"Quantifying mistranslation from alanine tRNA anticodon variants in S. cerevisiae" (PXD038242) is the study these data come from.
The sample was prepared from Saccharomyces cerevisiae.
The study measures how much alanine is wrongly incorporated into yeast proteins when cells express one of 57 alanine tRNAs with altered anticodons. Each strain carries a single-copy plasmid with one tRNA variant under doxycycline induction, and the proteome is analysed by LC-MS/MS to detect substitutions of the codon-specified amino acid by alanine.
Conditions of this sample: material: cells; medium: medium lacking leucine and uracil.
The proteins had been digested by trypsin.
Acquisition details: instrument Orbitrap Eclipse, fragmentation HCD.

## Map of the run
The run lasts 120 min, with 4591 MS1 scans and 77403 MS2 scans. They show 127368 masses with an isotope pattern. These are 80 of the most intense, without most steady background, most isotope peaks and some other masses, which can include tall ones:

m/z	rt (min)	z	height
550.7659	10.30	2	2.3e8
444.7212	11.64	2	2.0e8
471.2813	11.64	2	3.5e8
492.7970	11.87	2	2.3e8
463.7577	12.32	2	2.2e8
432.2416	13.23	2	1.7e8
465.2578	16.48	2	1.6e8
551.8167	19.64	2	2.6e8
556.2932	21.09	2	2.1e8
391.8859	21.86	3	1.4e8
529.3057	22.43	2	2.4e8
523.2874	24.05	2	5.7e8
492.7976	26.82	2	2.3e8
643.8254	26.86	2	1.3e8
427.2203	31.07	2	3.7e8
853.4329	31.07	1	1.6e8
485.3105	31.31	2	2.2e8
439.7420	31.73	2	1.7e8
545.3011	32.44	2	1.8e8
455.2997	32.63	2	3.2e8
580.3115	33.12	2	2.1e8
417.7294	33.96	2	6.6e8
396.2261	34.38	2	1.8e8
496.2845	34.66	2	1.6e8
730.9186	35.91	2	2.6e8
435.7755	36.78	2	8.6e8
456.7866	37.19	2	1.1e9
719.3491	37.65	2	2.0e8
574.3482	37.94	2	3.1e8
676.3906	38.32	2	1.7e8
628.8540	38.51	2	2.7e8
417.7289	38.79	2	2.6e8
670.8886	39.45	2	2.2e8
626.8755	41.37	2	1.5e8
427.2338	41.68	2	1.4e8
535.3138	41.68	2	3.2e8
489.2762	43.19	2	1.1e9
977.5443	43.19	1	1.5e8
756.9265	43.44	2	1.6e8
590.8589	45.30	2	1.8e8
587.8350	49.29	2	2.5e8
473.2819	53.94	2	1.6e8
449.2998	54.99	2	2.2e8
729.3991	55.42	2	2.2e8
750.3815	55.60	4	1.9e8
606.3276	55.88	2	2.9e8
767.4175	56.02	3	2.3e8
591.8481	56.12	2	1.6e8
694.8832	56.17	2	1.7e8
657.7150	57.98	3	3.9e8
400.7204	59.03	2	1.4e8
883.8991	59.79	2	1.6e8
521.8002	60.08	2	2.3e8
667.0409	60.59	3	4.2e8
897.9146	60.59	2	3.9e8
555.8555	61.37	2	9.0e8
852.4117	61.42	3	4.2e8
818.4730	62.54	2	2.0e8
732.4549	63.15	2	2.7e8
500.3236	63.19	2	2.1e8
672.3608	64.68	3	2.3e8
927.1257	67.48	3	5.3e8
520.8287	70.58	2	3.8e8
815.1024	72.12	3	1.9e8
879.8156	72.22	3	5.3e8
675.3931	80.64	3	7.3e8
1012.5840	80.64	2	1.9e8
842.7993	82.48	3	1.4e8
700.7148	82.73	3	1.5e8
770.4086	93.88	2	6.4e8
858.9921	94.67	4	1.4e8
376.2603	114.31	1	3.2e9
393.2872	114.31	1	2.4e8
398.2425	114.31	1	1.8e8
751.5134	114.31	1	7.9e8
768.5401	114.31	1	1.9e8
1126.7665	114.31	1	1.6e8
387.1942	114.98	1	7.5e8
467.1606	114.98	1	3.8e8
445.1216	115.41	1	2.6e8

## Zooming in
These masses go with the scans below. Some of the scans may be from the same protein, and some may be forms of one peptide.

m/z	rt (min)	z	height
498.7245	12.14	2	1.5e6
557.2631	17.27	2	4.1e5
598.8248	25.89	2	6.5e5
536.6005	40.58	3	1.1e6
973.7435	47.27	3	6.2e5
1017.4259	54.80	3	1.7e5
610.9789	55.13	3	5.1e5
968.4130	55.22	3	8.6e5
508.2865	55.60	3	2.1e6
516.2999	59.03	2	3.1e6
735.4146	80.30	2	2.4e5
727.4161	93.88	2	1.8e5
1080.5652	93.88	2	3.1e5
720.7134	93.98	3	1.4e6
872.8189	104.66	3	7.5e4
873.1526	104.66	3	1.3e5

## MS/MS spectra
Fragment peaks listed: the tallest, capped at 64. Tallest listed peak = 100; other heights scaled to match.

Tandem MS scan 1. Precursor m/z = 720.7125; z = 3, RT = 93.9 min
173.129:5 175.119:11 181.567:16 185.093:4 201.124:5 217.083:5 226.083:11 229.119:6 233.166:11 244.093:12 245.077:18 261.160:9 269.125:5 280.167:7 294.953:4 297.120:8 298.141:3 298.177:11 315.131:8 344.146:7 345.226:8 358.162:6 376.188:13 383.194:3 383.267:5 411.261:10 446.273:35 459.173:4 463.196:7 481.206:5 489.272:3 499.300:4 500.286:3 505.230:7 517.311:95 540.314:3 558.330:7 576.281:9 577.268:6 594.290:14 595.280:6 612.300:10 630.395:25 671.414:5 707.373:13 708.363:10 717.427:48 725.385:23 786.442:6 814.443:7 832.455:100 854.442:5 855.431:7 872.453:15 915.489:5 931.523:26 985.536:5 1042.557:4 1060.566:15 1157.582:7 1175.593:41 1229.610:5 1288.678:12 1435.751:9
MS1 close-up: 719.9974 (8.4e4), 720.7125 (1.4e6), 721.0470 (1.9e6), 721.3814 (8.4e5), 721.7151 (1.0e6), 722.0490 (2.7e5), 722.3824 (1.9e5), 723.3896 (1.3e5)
Possible peptides:
* ENAPSIIFIDEVDSIATK(+42.01)R | 99%
Protein: 26S proteasome regulatory subunit 6B homolog (RPT3, P33298)
Annotation:
  173.129 SI-CO internal
  175.119 y1
  185.093 PS internal
  201.124 SI internal
  217.083 DE-CO internal
  226.083 b2-H2O
  229.119 ID internal
  233.166 IF-CO internal
  244.093 b2
  245.077 DE internal
  261.160 IF internal
  280.167 PSI-H2O internal
  297.120 b3-H2O
  298.177 PSI internal
  315.131 b3
  344.146 DEV internal
  345.226 y2
  358.162 IDE internal
  376.188 FID internal
  411.261 PSII internal
  446.273 y3
  459.173 DEVD internal
  481.206 b5-H2O
  489.272 IFID internal
  499.300 y4-H2O
  500.286 y4-NH3
  505.230 FIDE internal
  517.311 y4
  558.330 PSIIF internal
  594.290 b6-H2O
  612.300 b6
  630.395 y5
  671.414 PSIIFI internal
  707.373 b7-H2O
  708.363 b7-NH3
  717.427 y6
  725.385 b7
  814.443 y7-H2O
  832.455 y7
  854.442 b8-H2O
  855.431 b8-NH3
  872.453 b8
  931.523 y8
  985.536 b9
  1042.557 y9-H2O
  1060.566 y9
  1157.582 y10-H2O
  1175.593 y10
  1229.610 b11
  1288.678 y11
  1435.751 y12

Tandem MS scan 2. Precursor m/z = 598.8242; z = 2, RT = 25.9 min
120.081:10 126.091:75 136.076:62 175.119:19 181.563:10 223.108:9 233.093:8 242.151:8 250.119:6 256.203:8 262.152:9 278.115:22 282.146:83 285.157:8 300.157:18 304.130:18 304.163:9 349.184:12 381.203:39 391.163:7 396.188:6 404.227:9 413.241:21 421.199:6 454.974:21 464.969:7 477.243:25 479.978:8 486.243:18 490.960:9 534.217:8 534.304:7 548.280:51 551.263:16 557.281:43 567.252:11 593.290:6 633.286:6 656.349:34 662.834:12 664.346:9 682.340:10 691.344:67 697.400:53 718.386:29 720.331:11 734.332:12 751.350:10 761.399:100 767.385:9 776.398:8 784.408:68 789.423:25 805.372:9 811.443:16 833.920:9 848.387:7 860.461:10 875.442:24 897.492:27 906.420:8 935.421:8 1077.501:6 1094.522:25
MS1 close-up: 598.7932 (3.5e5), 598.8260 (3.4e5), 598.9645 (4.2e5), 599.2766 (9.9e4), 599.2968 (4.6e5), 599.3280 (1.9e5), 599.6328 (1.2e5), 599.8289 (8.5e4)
Possible peptides:
* (+42.01)-SK(+42.01)IQVAHSSR | 99%
Protein: Small nuclear ribonucleoprotein-associated protein B (SMB1, P40018)
Annotation:
  126.091 K(ac)-NH3 immonium
  175.119 y1
  262.152 y2
  282.146 b2-H2O
  300.157 b2
  349.184 y3
  413.241 b3
  486.243 y4
  534.304 y9++
  557.281 y5
  656.349 y6
  767.385 y7-NH3
  784.408 y7
  897.492 y8

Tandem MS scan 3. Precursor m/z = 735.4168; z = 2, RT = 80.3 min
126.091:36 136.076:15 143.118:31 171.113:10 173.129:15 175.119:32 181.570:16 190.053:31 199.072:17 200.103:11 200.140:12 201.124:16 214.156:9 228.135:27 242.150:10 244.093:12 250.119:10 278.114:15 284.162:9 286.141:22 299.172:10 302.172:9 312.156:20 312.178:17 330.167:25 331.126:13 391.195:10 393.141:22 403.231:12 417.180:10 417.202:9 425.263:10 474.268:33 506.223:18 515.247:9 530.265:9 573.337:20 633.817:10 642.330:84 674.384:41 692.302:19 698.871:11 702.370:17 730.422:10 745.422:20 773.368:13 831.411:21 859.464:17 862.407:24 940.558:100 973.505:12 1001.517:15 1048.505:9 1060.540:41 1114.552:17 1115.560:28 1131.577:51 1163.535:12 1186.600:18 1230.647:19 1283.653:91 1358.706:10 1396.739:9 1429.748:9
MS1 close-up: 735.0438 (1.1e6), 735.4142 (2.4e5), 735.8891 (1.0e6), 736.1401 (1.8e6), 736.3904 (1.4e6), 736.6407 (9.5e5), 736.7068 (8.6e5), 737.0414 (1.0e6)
Possible peptides:
* (+42.01)-M(+15.99)LNIPIIANSK(+42.01)R | 90%
Protein: Probable transporter MCH4 (MCH4, Q08268)
Annotation:
  126.091 K(ac)-NH3 immonium
  143.118 K(ac) immonium
  175.119 y1
  190.053 b1
  417.180 b3
  530.265 b4
  730.422 y6
  940.558 y8

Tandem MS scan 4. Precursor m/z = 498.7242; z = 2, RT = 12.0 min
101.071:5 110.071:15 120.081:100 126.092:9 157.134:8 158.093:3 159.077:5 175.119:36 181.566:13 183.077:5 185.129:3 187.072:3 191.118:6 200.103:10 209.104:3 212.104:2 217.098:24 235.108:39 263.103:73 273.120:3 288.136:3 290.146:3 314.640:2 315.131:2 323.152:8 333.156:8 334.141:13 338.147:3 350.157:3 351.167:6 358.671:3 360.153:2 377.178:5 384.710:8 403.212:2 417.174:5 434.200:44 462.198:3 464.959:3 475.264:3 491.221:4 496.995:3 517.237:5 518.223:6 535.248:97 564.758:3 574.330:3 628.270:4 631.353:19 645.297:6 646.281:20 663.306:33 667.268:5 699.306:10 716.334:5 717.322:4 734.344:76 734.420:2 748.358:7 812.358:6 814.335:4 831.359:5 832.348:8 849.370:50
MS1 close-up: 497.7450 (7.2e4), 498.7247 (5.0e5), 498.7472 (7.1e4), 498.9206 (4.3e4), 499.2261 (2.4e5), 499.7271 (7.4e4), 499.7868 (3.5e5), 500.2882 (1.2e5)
Possible peptides:
* FDAQTGSDR | 99%
Protein: 26S proteasome regulatory subunit 6B homolog (RPT3, P33298)
Annotation:
  101.071 Q immonium
  120.081 F immonium
  158.093 y1-NH3
  159.077 TG internal
  175.119 y1
  187.072 DA internal
  200.103 AQ internal
  235.108 a2
  263.103 b2
  273.120 y2-NH3
  290.146 y2
  315.131 DAQ internal
  323.152 y6-H2O++
  334.141 b3
  358.671 y7-H2O++
  360.153 y3-NH3
  377.178 y3
  417.174 y4-NH3
  434.200 y4
  462.198 b4
  517.237 y5-H2O
  518.223 y5-NH3
  535.248 y5
  645.297 y6-H2O
  646.281 y6-NH3
  663.306 y6
  716.334 y7-H2O
  717.322 y7-NH3
  734.344 y7
  831.359 y8-H2O
  832.348 y8-NH3
  849.370 y8

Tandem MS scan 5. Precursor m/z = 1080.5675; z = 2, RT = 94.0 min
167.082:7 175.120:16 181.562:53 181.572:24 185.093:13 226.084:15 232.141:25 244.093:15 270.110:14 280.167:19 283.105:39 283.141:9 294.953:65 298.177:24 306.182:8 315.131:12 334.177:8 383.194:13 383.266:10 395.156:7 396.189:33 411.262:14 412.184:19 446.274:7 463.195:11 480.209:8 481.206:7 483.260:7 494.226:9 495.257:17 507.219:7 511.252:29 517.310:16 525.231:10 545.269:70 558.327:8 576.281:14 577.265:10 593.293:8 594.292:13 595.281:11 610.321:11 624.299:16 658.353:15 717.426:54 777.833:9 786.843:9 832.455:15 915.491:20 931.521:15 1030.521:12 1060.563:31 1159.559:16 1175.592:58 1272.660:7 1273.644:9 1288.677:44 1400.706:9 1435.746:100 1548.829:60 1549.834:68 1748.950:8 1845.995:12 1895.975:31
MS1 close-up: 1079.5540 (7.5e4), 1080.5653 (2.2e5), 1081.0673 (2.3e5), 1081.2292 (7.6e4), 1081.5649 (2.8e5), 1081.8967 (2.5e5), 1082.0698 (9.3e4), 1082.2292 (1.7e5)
Same neutral mass as scan 1, at another charge and at about the same time. The peaks in common include scan 1's y4, y6, y7, y8, y9, y10, y11 and y12.
Possible peptides:
* ENAPSIIFIDEVDSIATK(+42.01)R | 99%
Protein: 26S proteasome regulatory subunit 6B homolog (RPT3, P33298)
Annotation:
  175.120 y1
  226.084 b2-H2O
  244.093 b2
  280.167 PSI-H2O internal
  283.141 NAP internal
  298.177 PSI internal
  315.131 b3
  395.156 b4-NH3
  411.262 PSII internal
  412.184 b4
  446.274 y3
  481.206 b5-H2O
  517.310 y4
  558.327 PSIIF internal
  594.292 b6-H2O
  717.426 y6
  832.455 y7
  931.521 y8
  1060.563 y9
  1175.592 y10
  1288.677 y11
  1435.746 y12
  1548.829 y13
  1549.834 y13 isotope
  1748.950 y15
  1845.995 y16

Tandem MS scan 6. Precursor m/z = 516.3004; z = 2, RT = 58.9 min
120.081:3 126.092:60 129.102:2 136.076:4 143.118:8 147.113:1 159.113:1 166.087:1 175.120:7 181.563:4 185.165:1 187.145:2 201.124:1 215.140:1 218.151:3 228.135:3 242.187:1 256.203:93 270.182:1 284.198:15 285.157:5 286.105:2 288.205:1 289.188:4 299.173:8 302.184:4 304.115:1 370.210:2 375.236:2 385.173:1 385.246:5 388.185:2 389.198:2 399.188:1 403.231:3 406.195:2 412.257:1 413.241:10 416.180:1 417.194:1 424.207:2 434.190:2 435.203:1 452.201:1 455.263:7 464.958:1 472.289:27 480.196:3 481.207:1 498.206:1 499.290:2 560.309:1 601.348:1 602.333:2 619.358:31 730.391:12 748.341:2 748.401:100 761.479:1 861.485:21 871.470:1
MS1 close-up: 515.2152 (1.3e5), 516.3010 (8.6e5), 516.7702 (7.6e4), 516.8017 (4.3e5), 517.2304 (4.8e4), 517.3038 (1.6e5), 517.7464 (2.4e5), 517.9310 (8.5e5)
Possible peptides:
* K(+42.01)IEFPSLR | 99%
Protein: 26S proteasome regulatory subunit 6B homolog (RPT3, P33298)
Annotation:
  120.081 F immonium
  126.092 K(ac)-NH3 immonium
  143.118 a1
  175.120 y1
  201.124 SL internal
  228.135 y4-NH3++
  256.203 a2
  284.198 b2
  288.205 y2
  375.236 y3
  385.246 a3
  413.241 b3
  455.263 y4-NH3
  472.289 y4
  560.309 b4
  601.348 y5-H2O
  602.333 y5-NH3
  619.358 y5
  730.391 y6-H2O
  748.401 y6
  861.485 y7

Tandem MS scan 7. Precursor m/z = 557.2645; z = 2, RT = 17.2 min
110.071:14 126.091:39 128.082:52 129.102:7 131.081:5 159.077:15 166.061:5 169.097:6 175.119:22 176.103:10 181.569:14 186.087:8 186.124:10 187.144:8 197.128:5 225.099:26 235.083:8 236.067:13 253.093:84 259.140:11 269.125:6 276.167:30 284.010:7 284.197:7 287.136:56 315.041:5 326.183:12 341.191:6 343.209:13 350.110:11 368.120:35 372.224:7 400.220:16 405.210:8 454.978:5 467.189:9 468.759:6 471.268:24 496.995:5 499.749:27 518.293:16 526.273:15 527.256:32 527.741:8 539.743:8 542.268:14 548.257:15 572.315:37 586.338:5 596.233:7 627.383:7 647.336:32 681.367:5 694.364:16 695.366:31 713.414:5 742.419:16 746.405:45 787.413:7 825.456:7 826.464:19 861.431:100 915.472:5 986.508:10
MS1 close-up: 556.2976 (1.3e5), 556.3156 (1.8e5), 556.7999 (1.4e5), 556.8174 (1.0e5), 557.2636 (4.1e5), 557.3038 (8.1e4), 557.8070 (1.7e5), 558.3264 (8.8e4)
Possible peptides:
* DHDVELETR | 99%
Protein: Probable transporter MCH4 (MCH4, Q08268)
Annotation:
  110.071 H immonium
  175.119 y1
  225.099 a2
  235.083 b2-H2O
  253.093 b2
  259.140 y2-NH3
  276.167 y2
  350.110 b3-H2O
  368.120 b3
  405.210 y3
  467.189 b4
  499.749 y8++
  518.293 y4
  548.257 precursor-H2O++
  596.233 b5
  647.336 y5
  746.405 y6
  861.431 y7

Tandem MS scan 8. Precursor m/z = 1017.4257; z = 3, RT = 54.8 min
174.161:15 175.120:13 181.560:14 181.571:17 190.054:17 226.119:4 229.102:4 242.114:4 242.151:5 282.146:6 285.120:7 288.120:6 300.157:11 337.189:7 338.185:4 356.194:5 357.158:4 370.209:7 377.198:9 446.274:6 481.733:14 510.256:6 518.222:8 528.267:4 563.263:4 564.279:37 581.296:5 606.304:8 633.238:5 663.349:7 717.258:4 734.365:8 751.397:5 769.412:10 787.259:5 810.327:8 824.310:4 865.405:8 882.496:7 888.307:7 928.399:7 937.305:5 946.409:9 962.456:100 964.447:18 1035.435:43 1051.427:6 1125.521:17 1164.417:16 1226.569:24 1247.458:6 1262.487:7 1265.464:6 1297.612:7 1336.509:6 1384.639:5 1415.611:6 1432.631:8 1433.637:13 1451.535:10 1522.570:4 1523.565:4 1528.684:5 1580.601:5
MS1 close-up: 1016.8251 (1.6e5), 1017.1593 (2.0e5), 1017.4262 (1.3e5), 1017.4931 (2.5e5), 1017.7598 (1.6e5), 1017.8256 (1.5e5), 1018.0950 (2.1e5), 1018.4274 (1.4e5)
Possible peptides:
* (+42.01)-M(+15.99)SDEEHTFETADAGSSATYPMQC(+57.02)SALR | 99%
Protein: Eukaryotic translation initiation factor 5A-1 (HYP2, P23301)
Annotation:
  175.120 y1
  190.054 b1
  229.102 PM internal
  288.120 TAD internal
  357.158 PMQ internal
  446.274 y4
  481.733 y8++
  563.263 y9++
  606.304 y5
  633.238 b10++
  717.258 b12-H2O++
  734.365 y6
  787.259 b6
  824.310 b7-CH4SO
  865.405 y7
  888.307 b7
  962.456 y8
  1125.521 y9
  1164.417 b9
  1226.569 y10
  1247.458 b10-H2O
  1265.464 b10
  1297.612 y11
  1336.509 b11
  1384.639 y12
  1451.535 b12
  1522.570 b13
  1523.565 b13 isotope
  1528.684 y14

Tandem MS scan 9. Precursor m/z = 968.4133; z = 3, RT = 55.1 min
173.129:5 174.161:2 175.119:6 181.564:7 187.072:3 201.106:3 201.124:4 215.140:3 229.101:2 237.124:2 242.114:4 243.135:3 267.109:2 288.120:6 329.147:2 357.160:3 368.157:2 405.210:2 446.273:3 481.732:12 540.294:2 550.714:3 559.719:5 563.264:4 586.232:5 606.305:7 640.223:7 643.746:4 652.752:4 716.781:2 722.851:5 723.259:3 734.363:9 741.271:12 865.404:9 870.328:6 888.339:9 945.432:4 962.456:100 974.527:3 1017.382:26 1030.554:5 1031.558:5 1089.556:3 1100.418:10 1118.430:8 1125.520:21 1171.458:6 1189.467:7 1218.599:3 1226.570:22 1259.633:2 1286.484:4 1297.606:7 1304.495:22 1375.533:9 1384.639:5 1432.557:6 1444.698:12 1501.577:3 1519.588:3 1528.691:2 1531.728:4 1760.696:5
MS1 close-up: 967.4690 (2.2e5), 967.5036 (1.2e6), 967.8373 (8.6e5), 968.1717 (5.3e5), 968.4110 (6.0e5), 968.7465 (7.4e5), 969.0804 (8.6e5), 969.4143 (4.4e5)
Relative to scan 8, this peptide measures about 147.04 Da lighter. Recurring here: scan 8's y8, y8++, y9, y9++, y10, y11, y12 and y14. Moved by the same mass, divided by the ion's charge: scan 8's b6 to 640.223 (b5 here), b7 to 741.271 (b6 here), b9 to 1017.382 (b8 here), b10 to 1118.430 (b9 here), b10++ to 559.719 (b9++ here).
Possible peptides:
* (+42.01)-SDEEHTFETADAGSSATYPMQC(+57.02)SALR | 99%
Protein: Eukaryotic translation initiation factor 5A-1 (HYP2, P23301)
Annotation:
  175.119 y1
  187.072 AD internal
  201.106 PM-CO internal
  229.101 PM internal
  267.109 EH internal
  288.120 TAD internal
  357.160 PMQ internal
  368.157 EHT internal
  446.273 y4
  481.732 y8++
  550.714 b9-H2O++
  559.719 b9++
  563.264 y9++
  586.232 b10-H2O++
  606.305 y5
  640.223 b5
  643.746 b11-H2O++
  652.752 b11++
  716.781 b13++
  723.259 b6-H2O
  734.363 y6
  741.271 b6
  865.404 y7
  870.328 b7-H2O
  888.339 b7
  945.432 y8-NH3
  962.456 y8
  1017.382 b8
  1100.418 b9-H2O
  1118.430 b9
  1125.520 y9
  1171.458 b10-H2O
  1189.467 b10
  1226.570 y10
  1286.484 b11-H2O
  1297.606 y11
  1304.495 b11
  1375.533 b12
  1384.639 y12
  1432.557 b13
  1501.577 b14-H2O
  1519.588 b14
  1528.691 y14
  1760.696 b17-H2O
Apparently also in the isolation window: ELYSPEEDSAAQLVTER (2+), giving b2 243.135, y3 405.210, y9 974.527, y10 1089.556, y11 1218.599, y13 1444.698, y14 1531.728

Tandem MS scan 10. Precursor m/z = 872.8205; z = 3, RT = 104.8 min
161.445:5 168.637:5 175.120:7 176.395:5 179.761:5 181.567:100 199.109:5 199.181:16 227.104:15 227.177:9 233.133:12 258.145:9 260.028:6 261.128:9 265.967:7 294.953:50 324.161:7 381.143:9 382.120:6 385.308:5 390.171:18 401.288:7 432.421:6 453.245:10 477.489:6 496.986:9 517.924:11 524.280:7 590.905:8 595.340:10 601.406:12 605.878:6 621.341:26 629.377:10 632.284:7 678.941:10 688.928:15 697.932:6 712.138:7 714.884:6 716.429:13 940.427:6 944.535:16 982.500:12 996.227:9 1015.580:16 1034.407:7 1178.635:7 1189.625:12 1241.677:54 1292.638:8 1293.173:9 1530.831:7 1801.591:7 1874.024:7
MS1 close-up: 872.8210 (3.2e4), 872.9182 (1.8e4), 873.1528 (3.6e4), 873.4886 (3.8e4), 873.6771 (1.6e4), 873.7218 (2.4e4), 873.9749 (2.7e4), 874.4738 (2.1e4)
Possible peptides:
* LIFGTIASK(+42.01)MSLAPEADLDSLIIR | 90%
Protein: 26S proteasome regulatory subunit 6B homolog (RPT3, P33298)
Annotation:
  175.120 y1
  199.181 a2
  227.177 b2
  401.288 y3
  601.406 y5
  621.341 y11++
  716.429 b7
  944.535 y8
  1015.580 y9
  1241.677 y11

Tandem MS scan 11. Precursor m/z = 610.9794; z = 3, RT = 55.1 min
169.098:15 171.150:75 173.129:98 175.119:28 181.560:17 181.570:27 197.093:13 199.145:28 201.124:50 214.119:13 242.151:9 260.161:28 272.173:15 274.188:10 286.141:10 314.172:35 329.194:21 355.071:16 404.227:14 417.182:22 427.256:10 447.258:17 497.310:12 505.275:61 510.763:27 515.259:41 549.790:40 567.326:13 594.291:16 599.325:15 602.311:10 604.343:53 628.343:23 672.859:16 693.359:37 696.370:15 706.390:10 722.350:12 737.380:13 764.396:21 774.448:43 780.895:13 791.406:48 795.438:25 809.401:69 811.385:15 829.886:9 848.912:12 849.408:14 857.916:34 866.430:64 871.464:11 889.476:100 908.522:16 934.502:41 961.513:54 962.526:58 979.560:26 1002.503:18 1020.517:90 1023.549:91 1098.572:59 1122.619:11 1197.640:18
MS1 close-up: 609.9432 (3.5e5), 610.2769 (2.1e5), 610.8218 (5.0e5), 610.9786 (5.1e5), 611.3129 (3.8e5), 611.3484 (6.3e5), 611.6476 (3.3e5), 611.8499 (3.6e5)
Possible peptides:
* VNGSEFVHK(+42.01)YLGEGPR | 99%
Protein: 26S proteasome regulatory subunit 6B homolog (RPT3, P33298)
Annotation:
  175.119 y1
  197.093 b2-NH3
  214.119 b2
  272.173 y2
  329.194 y3
  515.259 y5
  549.790 y9++
  599.325 y10++
  628.343 y6
  672.859 y11++
  737.380 y12++
  780.895 y13++
  791.406 y7
  809.401 y14++
  857.916 y15-NH3++
  866.430 y15++
  961.513 y8
  1098.572 y9
  1197.640 y10

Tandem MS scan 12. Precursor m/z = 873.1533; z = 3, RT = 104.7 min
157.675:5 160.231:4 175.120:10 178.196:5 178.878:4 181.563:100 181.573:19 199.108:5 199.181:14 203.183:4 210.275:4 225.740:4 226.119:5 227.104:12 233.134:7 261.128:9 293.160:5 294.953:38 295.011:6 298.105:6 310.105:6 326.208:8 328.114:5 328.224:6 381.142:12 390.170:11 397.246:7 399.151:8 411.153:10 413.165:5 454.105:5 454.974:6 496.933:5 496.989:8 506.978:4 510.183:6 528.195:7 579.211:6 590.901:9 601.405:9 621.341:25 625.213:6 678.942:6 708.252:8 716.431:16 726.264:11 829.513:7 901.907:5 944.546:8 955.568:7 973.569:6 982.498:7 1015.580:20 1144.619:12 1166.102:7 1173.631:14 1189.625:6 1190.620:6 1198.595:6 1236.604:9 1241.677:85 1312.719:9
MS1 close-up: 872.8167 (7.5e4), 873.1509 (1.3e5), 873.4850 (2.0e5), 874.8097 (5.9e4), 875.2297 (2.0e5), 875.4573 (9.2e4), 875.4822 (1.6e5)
Possible peptides:
* LIFGTIASK(+42.01)MSLAPEADLDSLIIR picked at isotope +1 | 90%
Protein: 26S proteasome regulatory subunit 6B homolog (RPT3, P33298)
Annotation:
  175.120 y1
  199.181 a2
  413.165 PEAD internal
  601.405 y5
  621.341 y11++
  716.431 b7
  829.513 y7
  944.546 y8
  955.568 b9-H2O
  973.569 b9
  1015.580 y9
  1144.619 y10
  1173.631 b11-H2O
  1241.677 y11
  1312.719 y12

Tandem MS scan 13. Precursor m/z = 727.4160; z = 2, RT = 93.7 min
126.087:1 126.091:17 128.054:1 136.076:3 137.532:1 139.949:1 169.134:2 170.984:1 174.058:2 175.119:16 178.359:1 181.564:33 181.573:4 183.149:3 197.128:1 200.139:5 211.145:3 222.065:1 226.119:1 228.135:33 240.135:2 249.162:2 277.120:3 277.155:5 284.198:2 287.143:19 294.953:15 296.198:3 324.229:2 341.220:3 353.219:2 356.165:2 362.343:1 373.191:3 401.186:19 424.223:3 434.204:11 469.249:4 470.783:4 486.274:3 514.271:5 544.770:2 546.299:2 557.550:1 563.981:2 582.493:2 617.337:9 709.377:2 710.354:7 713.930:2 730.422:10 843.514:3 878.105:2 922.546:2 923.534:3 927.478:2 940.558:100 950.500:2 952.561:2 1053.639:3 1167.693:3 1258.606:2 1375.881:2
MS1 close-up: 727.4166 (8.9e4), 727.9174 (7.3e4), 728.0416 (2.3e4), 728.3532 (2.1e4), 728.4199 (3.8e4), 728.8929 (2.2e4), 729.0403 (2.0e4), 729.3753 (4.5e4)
Against scan 3, this peptide measures about 16.00 Da lighter. The peaks in common include scan 3's y1, y6 and y8. Moved by the same mass: scan 3's b1 to 174.058, b3 to 401.186, b4 to 514.271.
Possible peptides:
* (+42.01)-MLNIPIIANSK(+42.01)R | 99%
Protein: Probable transporter MCH4 (MCH4, Q08268)
Annotation:
  126.091 K(ac)-NH3 immonium
  174.058 b1
  175.119 y1
  183.149 IP-CO internal
  200.139 LN-CO internal
  211.145 IP internal
  228.135 LN internal
  287.143 b2
  324.229 IPI internal
  341.220 LNI internal
  373.191 a3
  401.186 b3
  470.783 y8++
  486.274 a4
  514.271 b4
  546.299 y4
  617.337 y5
  730.422 y6
  843.514 y7
  922.546 y8-H2O
  923.534 y8-NH3
  940.558 y8
  1053.639 y9
  1167.693 y10

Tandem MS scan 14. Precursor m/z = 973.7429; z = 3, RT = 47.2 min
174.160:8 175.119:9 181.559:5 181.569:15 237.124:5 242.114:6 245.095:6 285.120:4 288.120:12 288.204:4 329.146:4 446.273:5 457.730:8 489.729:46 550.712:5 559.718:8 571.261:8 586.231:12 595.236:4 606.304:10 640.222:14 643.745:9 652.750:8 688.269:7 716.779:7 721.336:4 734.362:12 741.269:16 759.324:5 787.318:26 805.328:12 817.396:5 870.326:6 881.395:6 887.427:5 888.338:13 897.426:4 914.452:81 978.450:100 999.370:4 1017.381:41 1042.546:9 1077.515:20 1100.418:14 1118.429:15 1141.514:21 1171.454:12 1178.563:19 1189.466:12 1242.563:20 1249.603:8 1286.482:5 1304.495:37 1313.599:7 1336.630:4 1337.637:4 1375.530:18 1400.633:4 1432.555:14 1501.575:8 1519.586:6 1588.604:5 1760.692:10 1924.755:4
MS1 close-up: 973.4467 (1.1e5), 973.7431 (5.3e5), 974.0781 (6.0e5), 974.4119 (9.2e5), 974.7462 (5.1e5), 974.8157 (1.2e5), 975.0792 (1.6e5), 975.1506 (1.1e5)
Compared with scan 9, the neutral mass is about 15.99 Da heavier. Shared peaks include scan 9's b12, b13, b13++, b14, y1, y4, y5 and y6. Shifted by that mass, divided by the ion's charge: scan 9's y7 to 881.395, y8 to 978.450, y8++ to 489.729, y9 to 1141.514, y9++ to 571.261.
Possible peptides:
* (+42.01)-SDEEHTFETADAGSSATYPM(+15.99)QC(+57.02)SALR | 99%
Protein: Eukaryotic translation initiation factor 5A-1 (HYP2, P23301)
Annotation:
  175.119 y1
  245.095 PM(+15.99) internal
  288.120 TAD internal
  288.204 y2
  446.273 y4
  457.730 y8-CH4SO++
  489.729 y8++
  550.712 b9-H2O++
  559.718 b9++
  571.261 y9++
  586.231 b10-H2O++
  595.236 b10++
  606.304 y5
  640.222 b5
  643.745 b11-H2O++
  652.750 b11++
  688.269 b12++
  716.779 b13++
  734.362 y6
  741.269 b6
  817.396 y7-CH4SO
  870.326 b7-H2O
  881.395 y7
  888.338 b7
  914.452 y8-CH4SO
  978.450 y8
  999.370 b8-H2O
  1017.381 b8
  1077.515 y9-CH4SO
  1100.418 b9-H2O
  1118.429 b9
  1141.514 y9
  1171.454 b10-H2O
  1178.563 y10-CH4SO
  1189.466 b10
  1242.563 y10
  1249.603 y11-CH4SO
  1286.482 b11-H2O
  1304.495 b11
  1313.599 y11
  1336.630 y12-CH4SO
  1337.637 y12-CH4SO isotope
  1375.530 b12
  1400.633 y12
  1432.555 b13
  1501.575 b14-H2O
  1519.586 b14
  1588.604 b15-H2O
  1760.692 b17-H2O

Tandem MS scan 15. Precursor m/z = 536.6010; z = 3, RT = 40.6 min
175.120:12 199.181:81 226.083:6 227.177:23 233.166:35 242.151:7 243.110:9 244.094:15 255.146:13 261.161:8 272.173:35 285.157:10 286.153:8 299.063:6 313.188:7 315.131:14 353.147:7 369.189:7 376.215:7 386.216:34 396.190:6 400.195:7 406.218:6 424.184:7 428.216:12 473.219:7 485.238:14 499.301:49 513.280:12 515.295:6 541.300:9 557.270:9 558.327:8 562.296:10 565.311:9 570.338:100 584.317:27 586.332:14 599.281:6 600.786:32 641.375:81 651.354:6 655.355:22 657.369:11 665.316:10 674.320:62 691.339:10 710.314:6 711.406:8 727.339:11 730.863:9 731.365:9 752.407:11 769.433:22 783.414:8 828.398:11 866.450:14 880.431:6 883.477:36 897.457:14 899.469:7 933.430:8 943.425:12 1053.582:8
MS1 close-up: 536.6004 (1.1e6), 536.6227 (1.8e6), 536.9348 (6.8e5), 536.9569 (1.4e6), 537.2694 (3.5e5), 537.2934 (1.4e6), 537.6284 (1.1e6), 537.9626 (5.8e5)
Possible peptides:
* FLFSK(+42.01)DHEAQSTR | 99%
Protein: Probable transporter MCH4 (MCH4, Q08268)
Annotation:
  175.120 y1
  233.166 a2
  261.161 b2
  557.270 y9++
  562.296 y5
  600.786 y10++
  665.316 y11-H2O++
  674.320 y11++
  691.339 y6
  730.863 y12++
  731.365 y12++ isotope
  828.398 y7
  943.425 y8

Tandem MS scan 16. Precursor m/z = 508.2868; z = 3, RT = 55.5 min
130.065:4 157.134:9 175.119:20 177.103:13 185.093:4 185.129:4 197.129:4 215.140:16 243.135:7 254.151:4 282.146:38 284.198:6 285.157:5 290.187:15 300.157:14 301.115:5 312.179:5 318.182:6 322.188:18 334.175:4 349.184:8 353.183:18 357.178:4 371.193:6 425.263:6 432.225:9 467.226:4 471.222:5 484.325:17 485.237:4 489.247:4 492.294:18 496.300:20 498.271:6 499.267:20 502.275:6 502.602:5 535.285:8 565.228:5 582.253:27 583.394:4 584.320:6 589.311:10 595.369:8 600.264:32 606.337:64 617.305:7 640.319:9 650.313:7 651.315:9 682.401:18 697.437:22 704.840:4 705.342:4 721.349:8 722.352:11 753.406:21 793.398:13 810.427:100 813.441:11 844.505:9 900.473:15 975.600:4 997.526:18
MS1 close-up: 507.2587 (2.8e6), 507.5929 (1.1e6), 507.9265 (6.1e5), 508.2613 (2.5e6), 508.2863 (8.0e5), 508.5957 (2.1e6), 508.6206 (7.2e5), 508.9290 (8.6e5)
Possible peptides:
* ELLK(+42.01)PSMSVALHR | 99%
Protein: 26S proteasome regulatory subunit 6B homolog (RPT3, P33298)
Annotation:
  175.119 y1
  215.140 a2
  243.135 b2
  284.198 VAL internal
  312.179 y2
  322.188 ALH internal
  425.263 y3
  496.300 y4
  499.267 y9++
  584.320 y10++
  595.369 y5
  606.337 b11++
  682.401 y6
  813.441 y7
  900.473 y8
  997.526 y9

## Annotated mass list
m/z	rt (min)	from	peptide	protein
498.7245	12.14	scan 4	FDAQTGSDR	RPT3
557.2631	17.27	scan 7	DHDVELETR	MCH4
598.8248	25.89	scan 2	(+42.01)-SK(+42.01)IQVAHSSR	SMB1
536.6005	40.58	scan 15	FLFSK(+42.01)DHEAQSTR	MCH4
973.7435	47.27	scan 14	(+42.01)-SDEEHTFETADAGSSATYPM(+15.99)QC(+57.02)SALR	HYP2
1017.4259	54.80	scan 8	(+42.01)-M(+15.99)SDEEHTFETADAGSSATYPMQC(+57.02)SALR	HYP2
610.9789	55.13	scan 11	VNGSEFVHK(+42.01)YLGEGPR	RPT3
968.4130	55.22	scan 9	(+42.01)-SDEEHTFETADAGSSATYPMQC(+57.02)SALR	HYP2
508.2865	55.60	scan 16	ELLK(+42.01)PSMSVALHR	RPT3
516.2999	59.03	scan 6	K(+42.01)IEFPSLR	RPT3
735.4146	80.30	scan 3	(+42.01)-M(+15.99)LNIPIIANSK(+42.01)R	MCH4
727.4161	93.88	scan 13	(+42.01)-MLNIPIIANSK(+42.01)R	MCH4
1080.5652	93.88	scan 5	ENAPSIIFIDEVDSIATK(+42.01)R	RPT3
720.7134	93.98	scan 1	ENAPSIIFIDEVDSIATK(+42.01)R	RPT3
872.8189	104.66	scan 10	LIFGTIASK(+42.01)MSLAPEADLDSLIIR	RPT3
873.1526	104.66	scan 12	LIFGTIASK(+42.01)MSLAPEADLDSLIIR picked at isotope +1	RPT3

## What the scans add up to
- Scans 1, 4, 5, 6, 10, 11, 12 and 16: 6 peptides of 26S proteasome regulatory subunit 6B homolog (RPT3, P33298). These scans cover residues 129-141, 237-252, 263-290, 337-344 and 351-374 of its 428 residues.
- Scans 3, 7, 13 and 15: 3 peptides of Probable transporter MCH4 (MCH4, Q08268). These scans cover residues 1-34 of its 501 residues.
- Scans 8, 9 and 14: 2 peptides of Eukaryotic translation initiation factor 5A-1 (HYP2, P23301). These scans cover residues 1-27 of its 157 residues.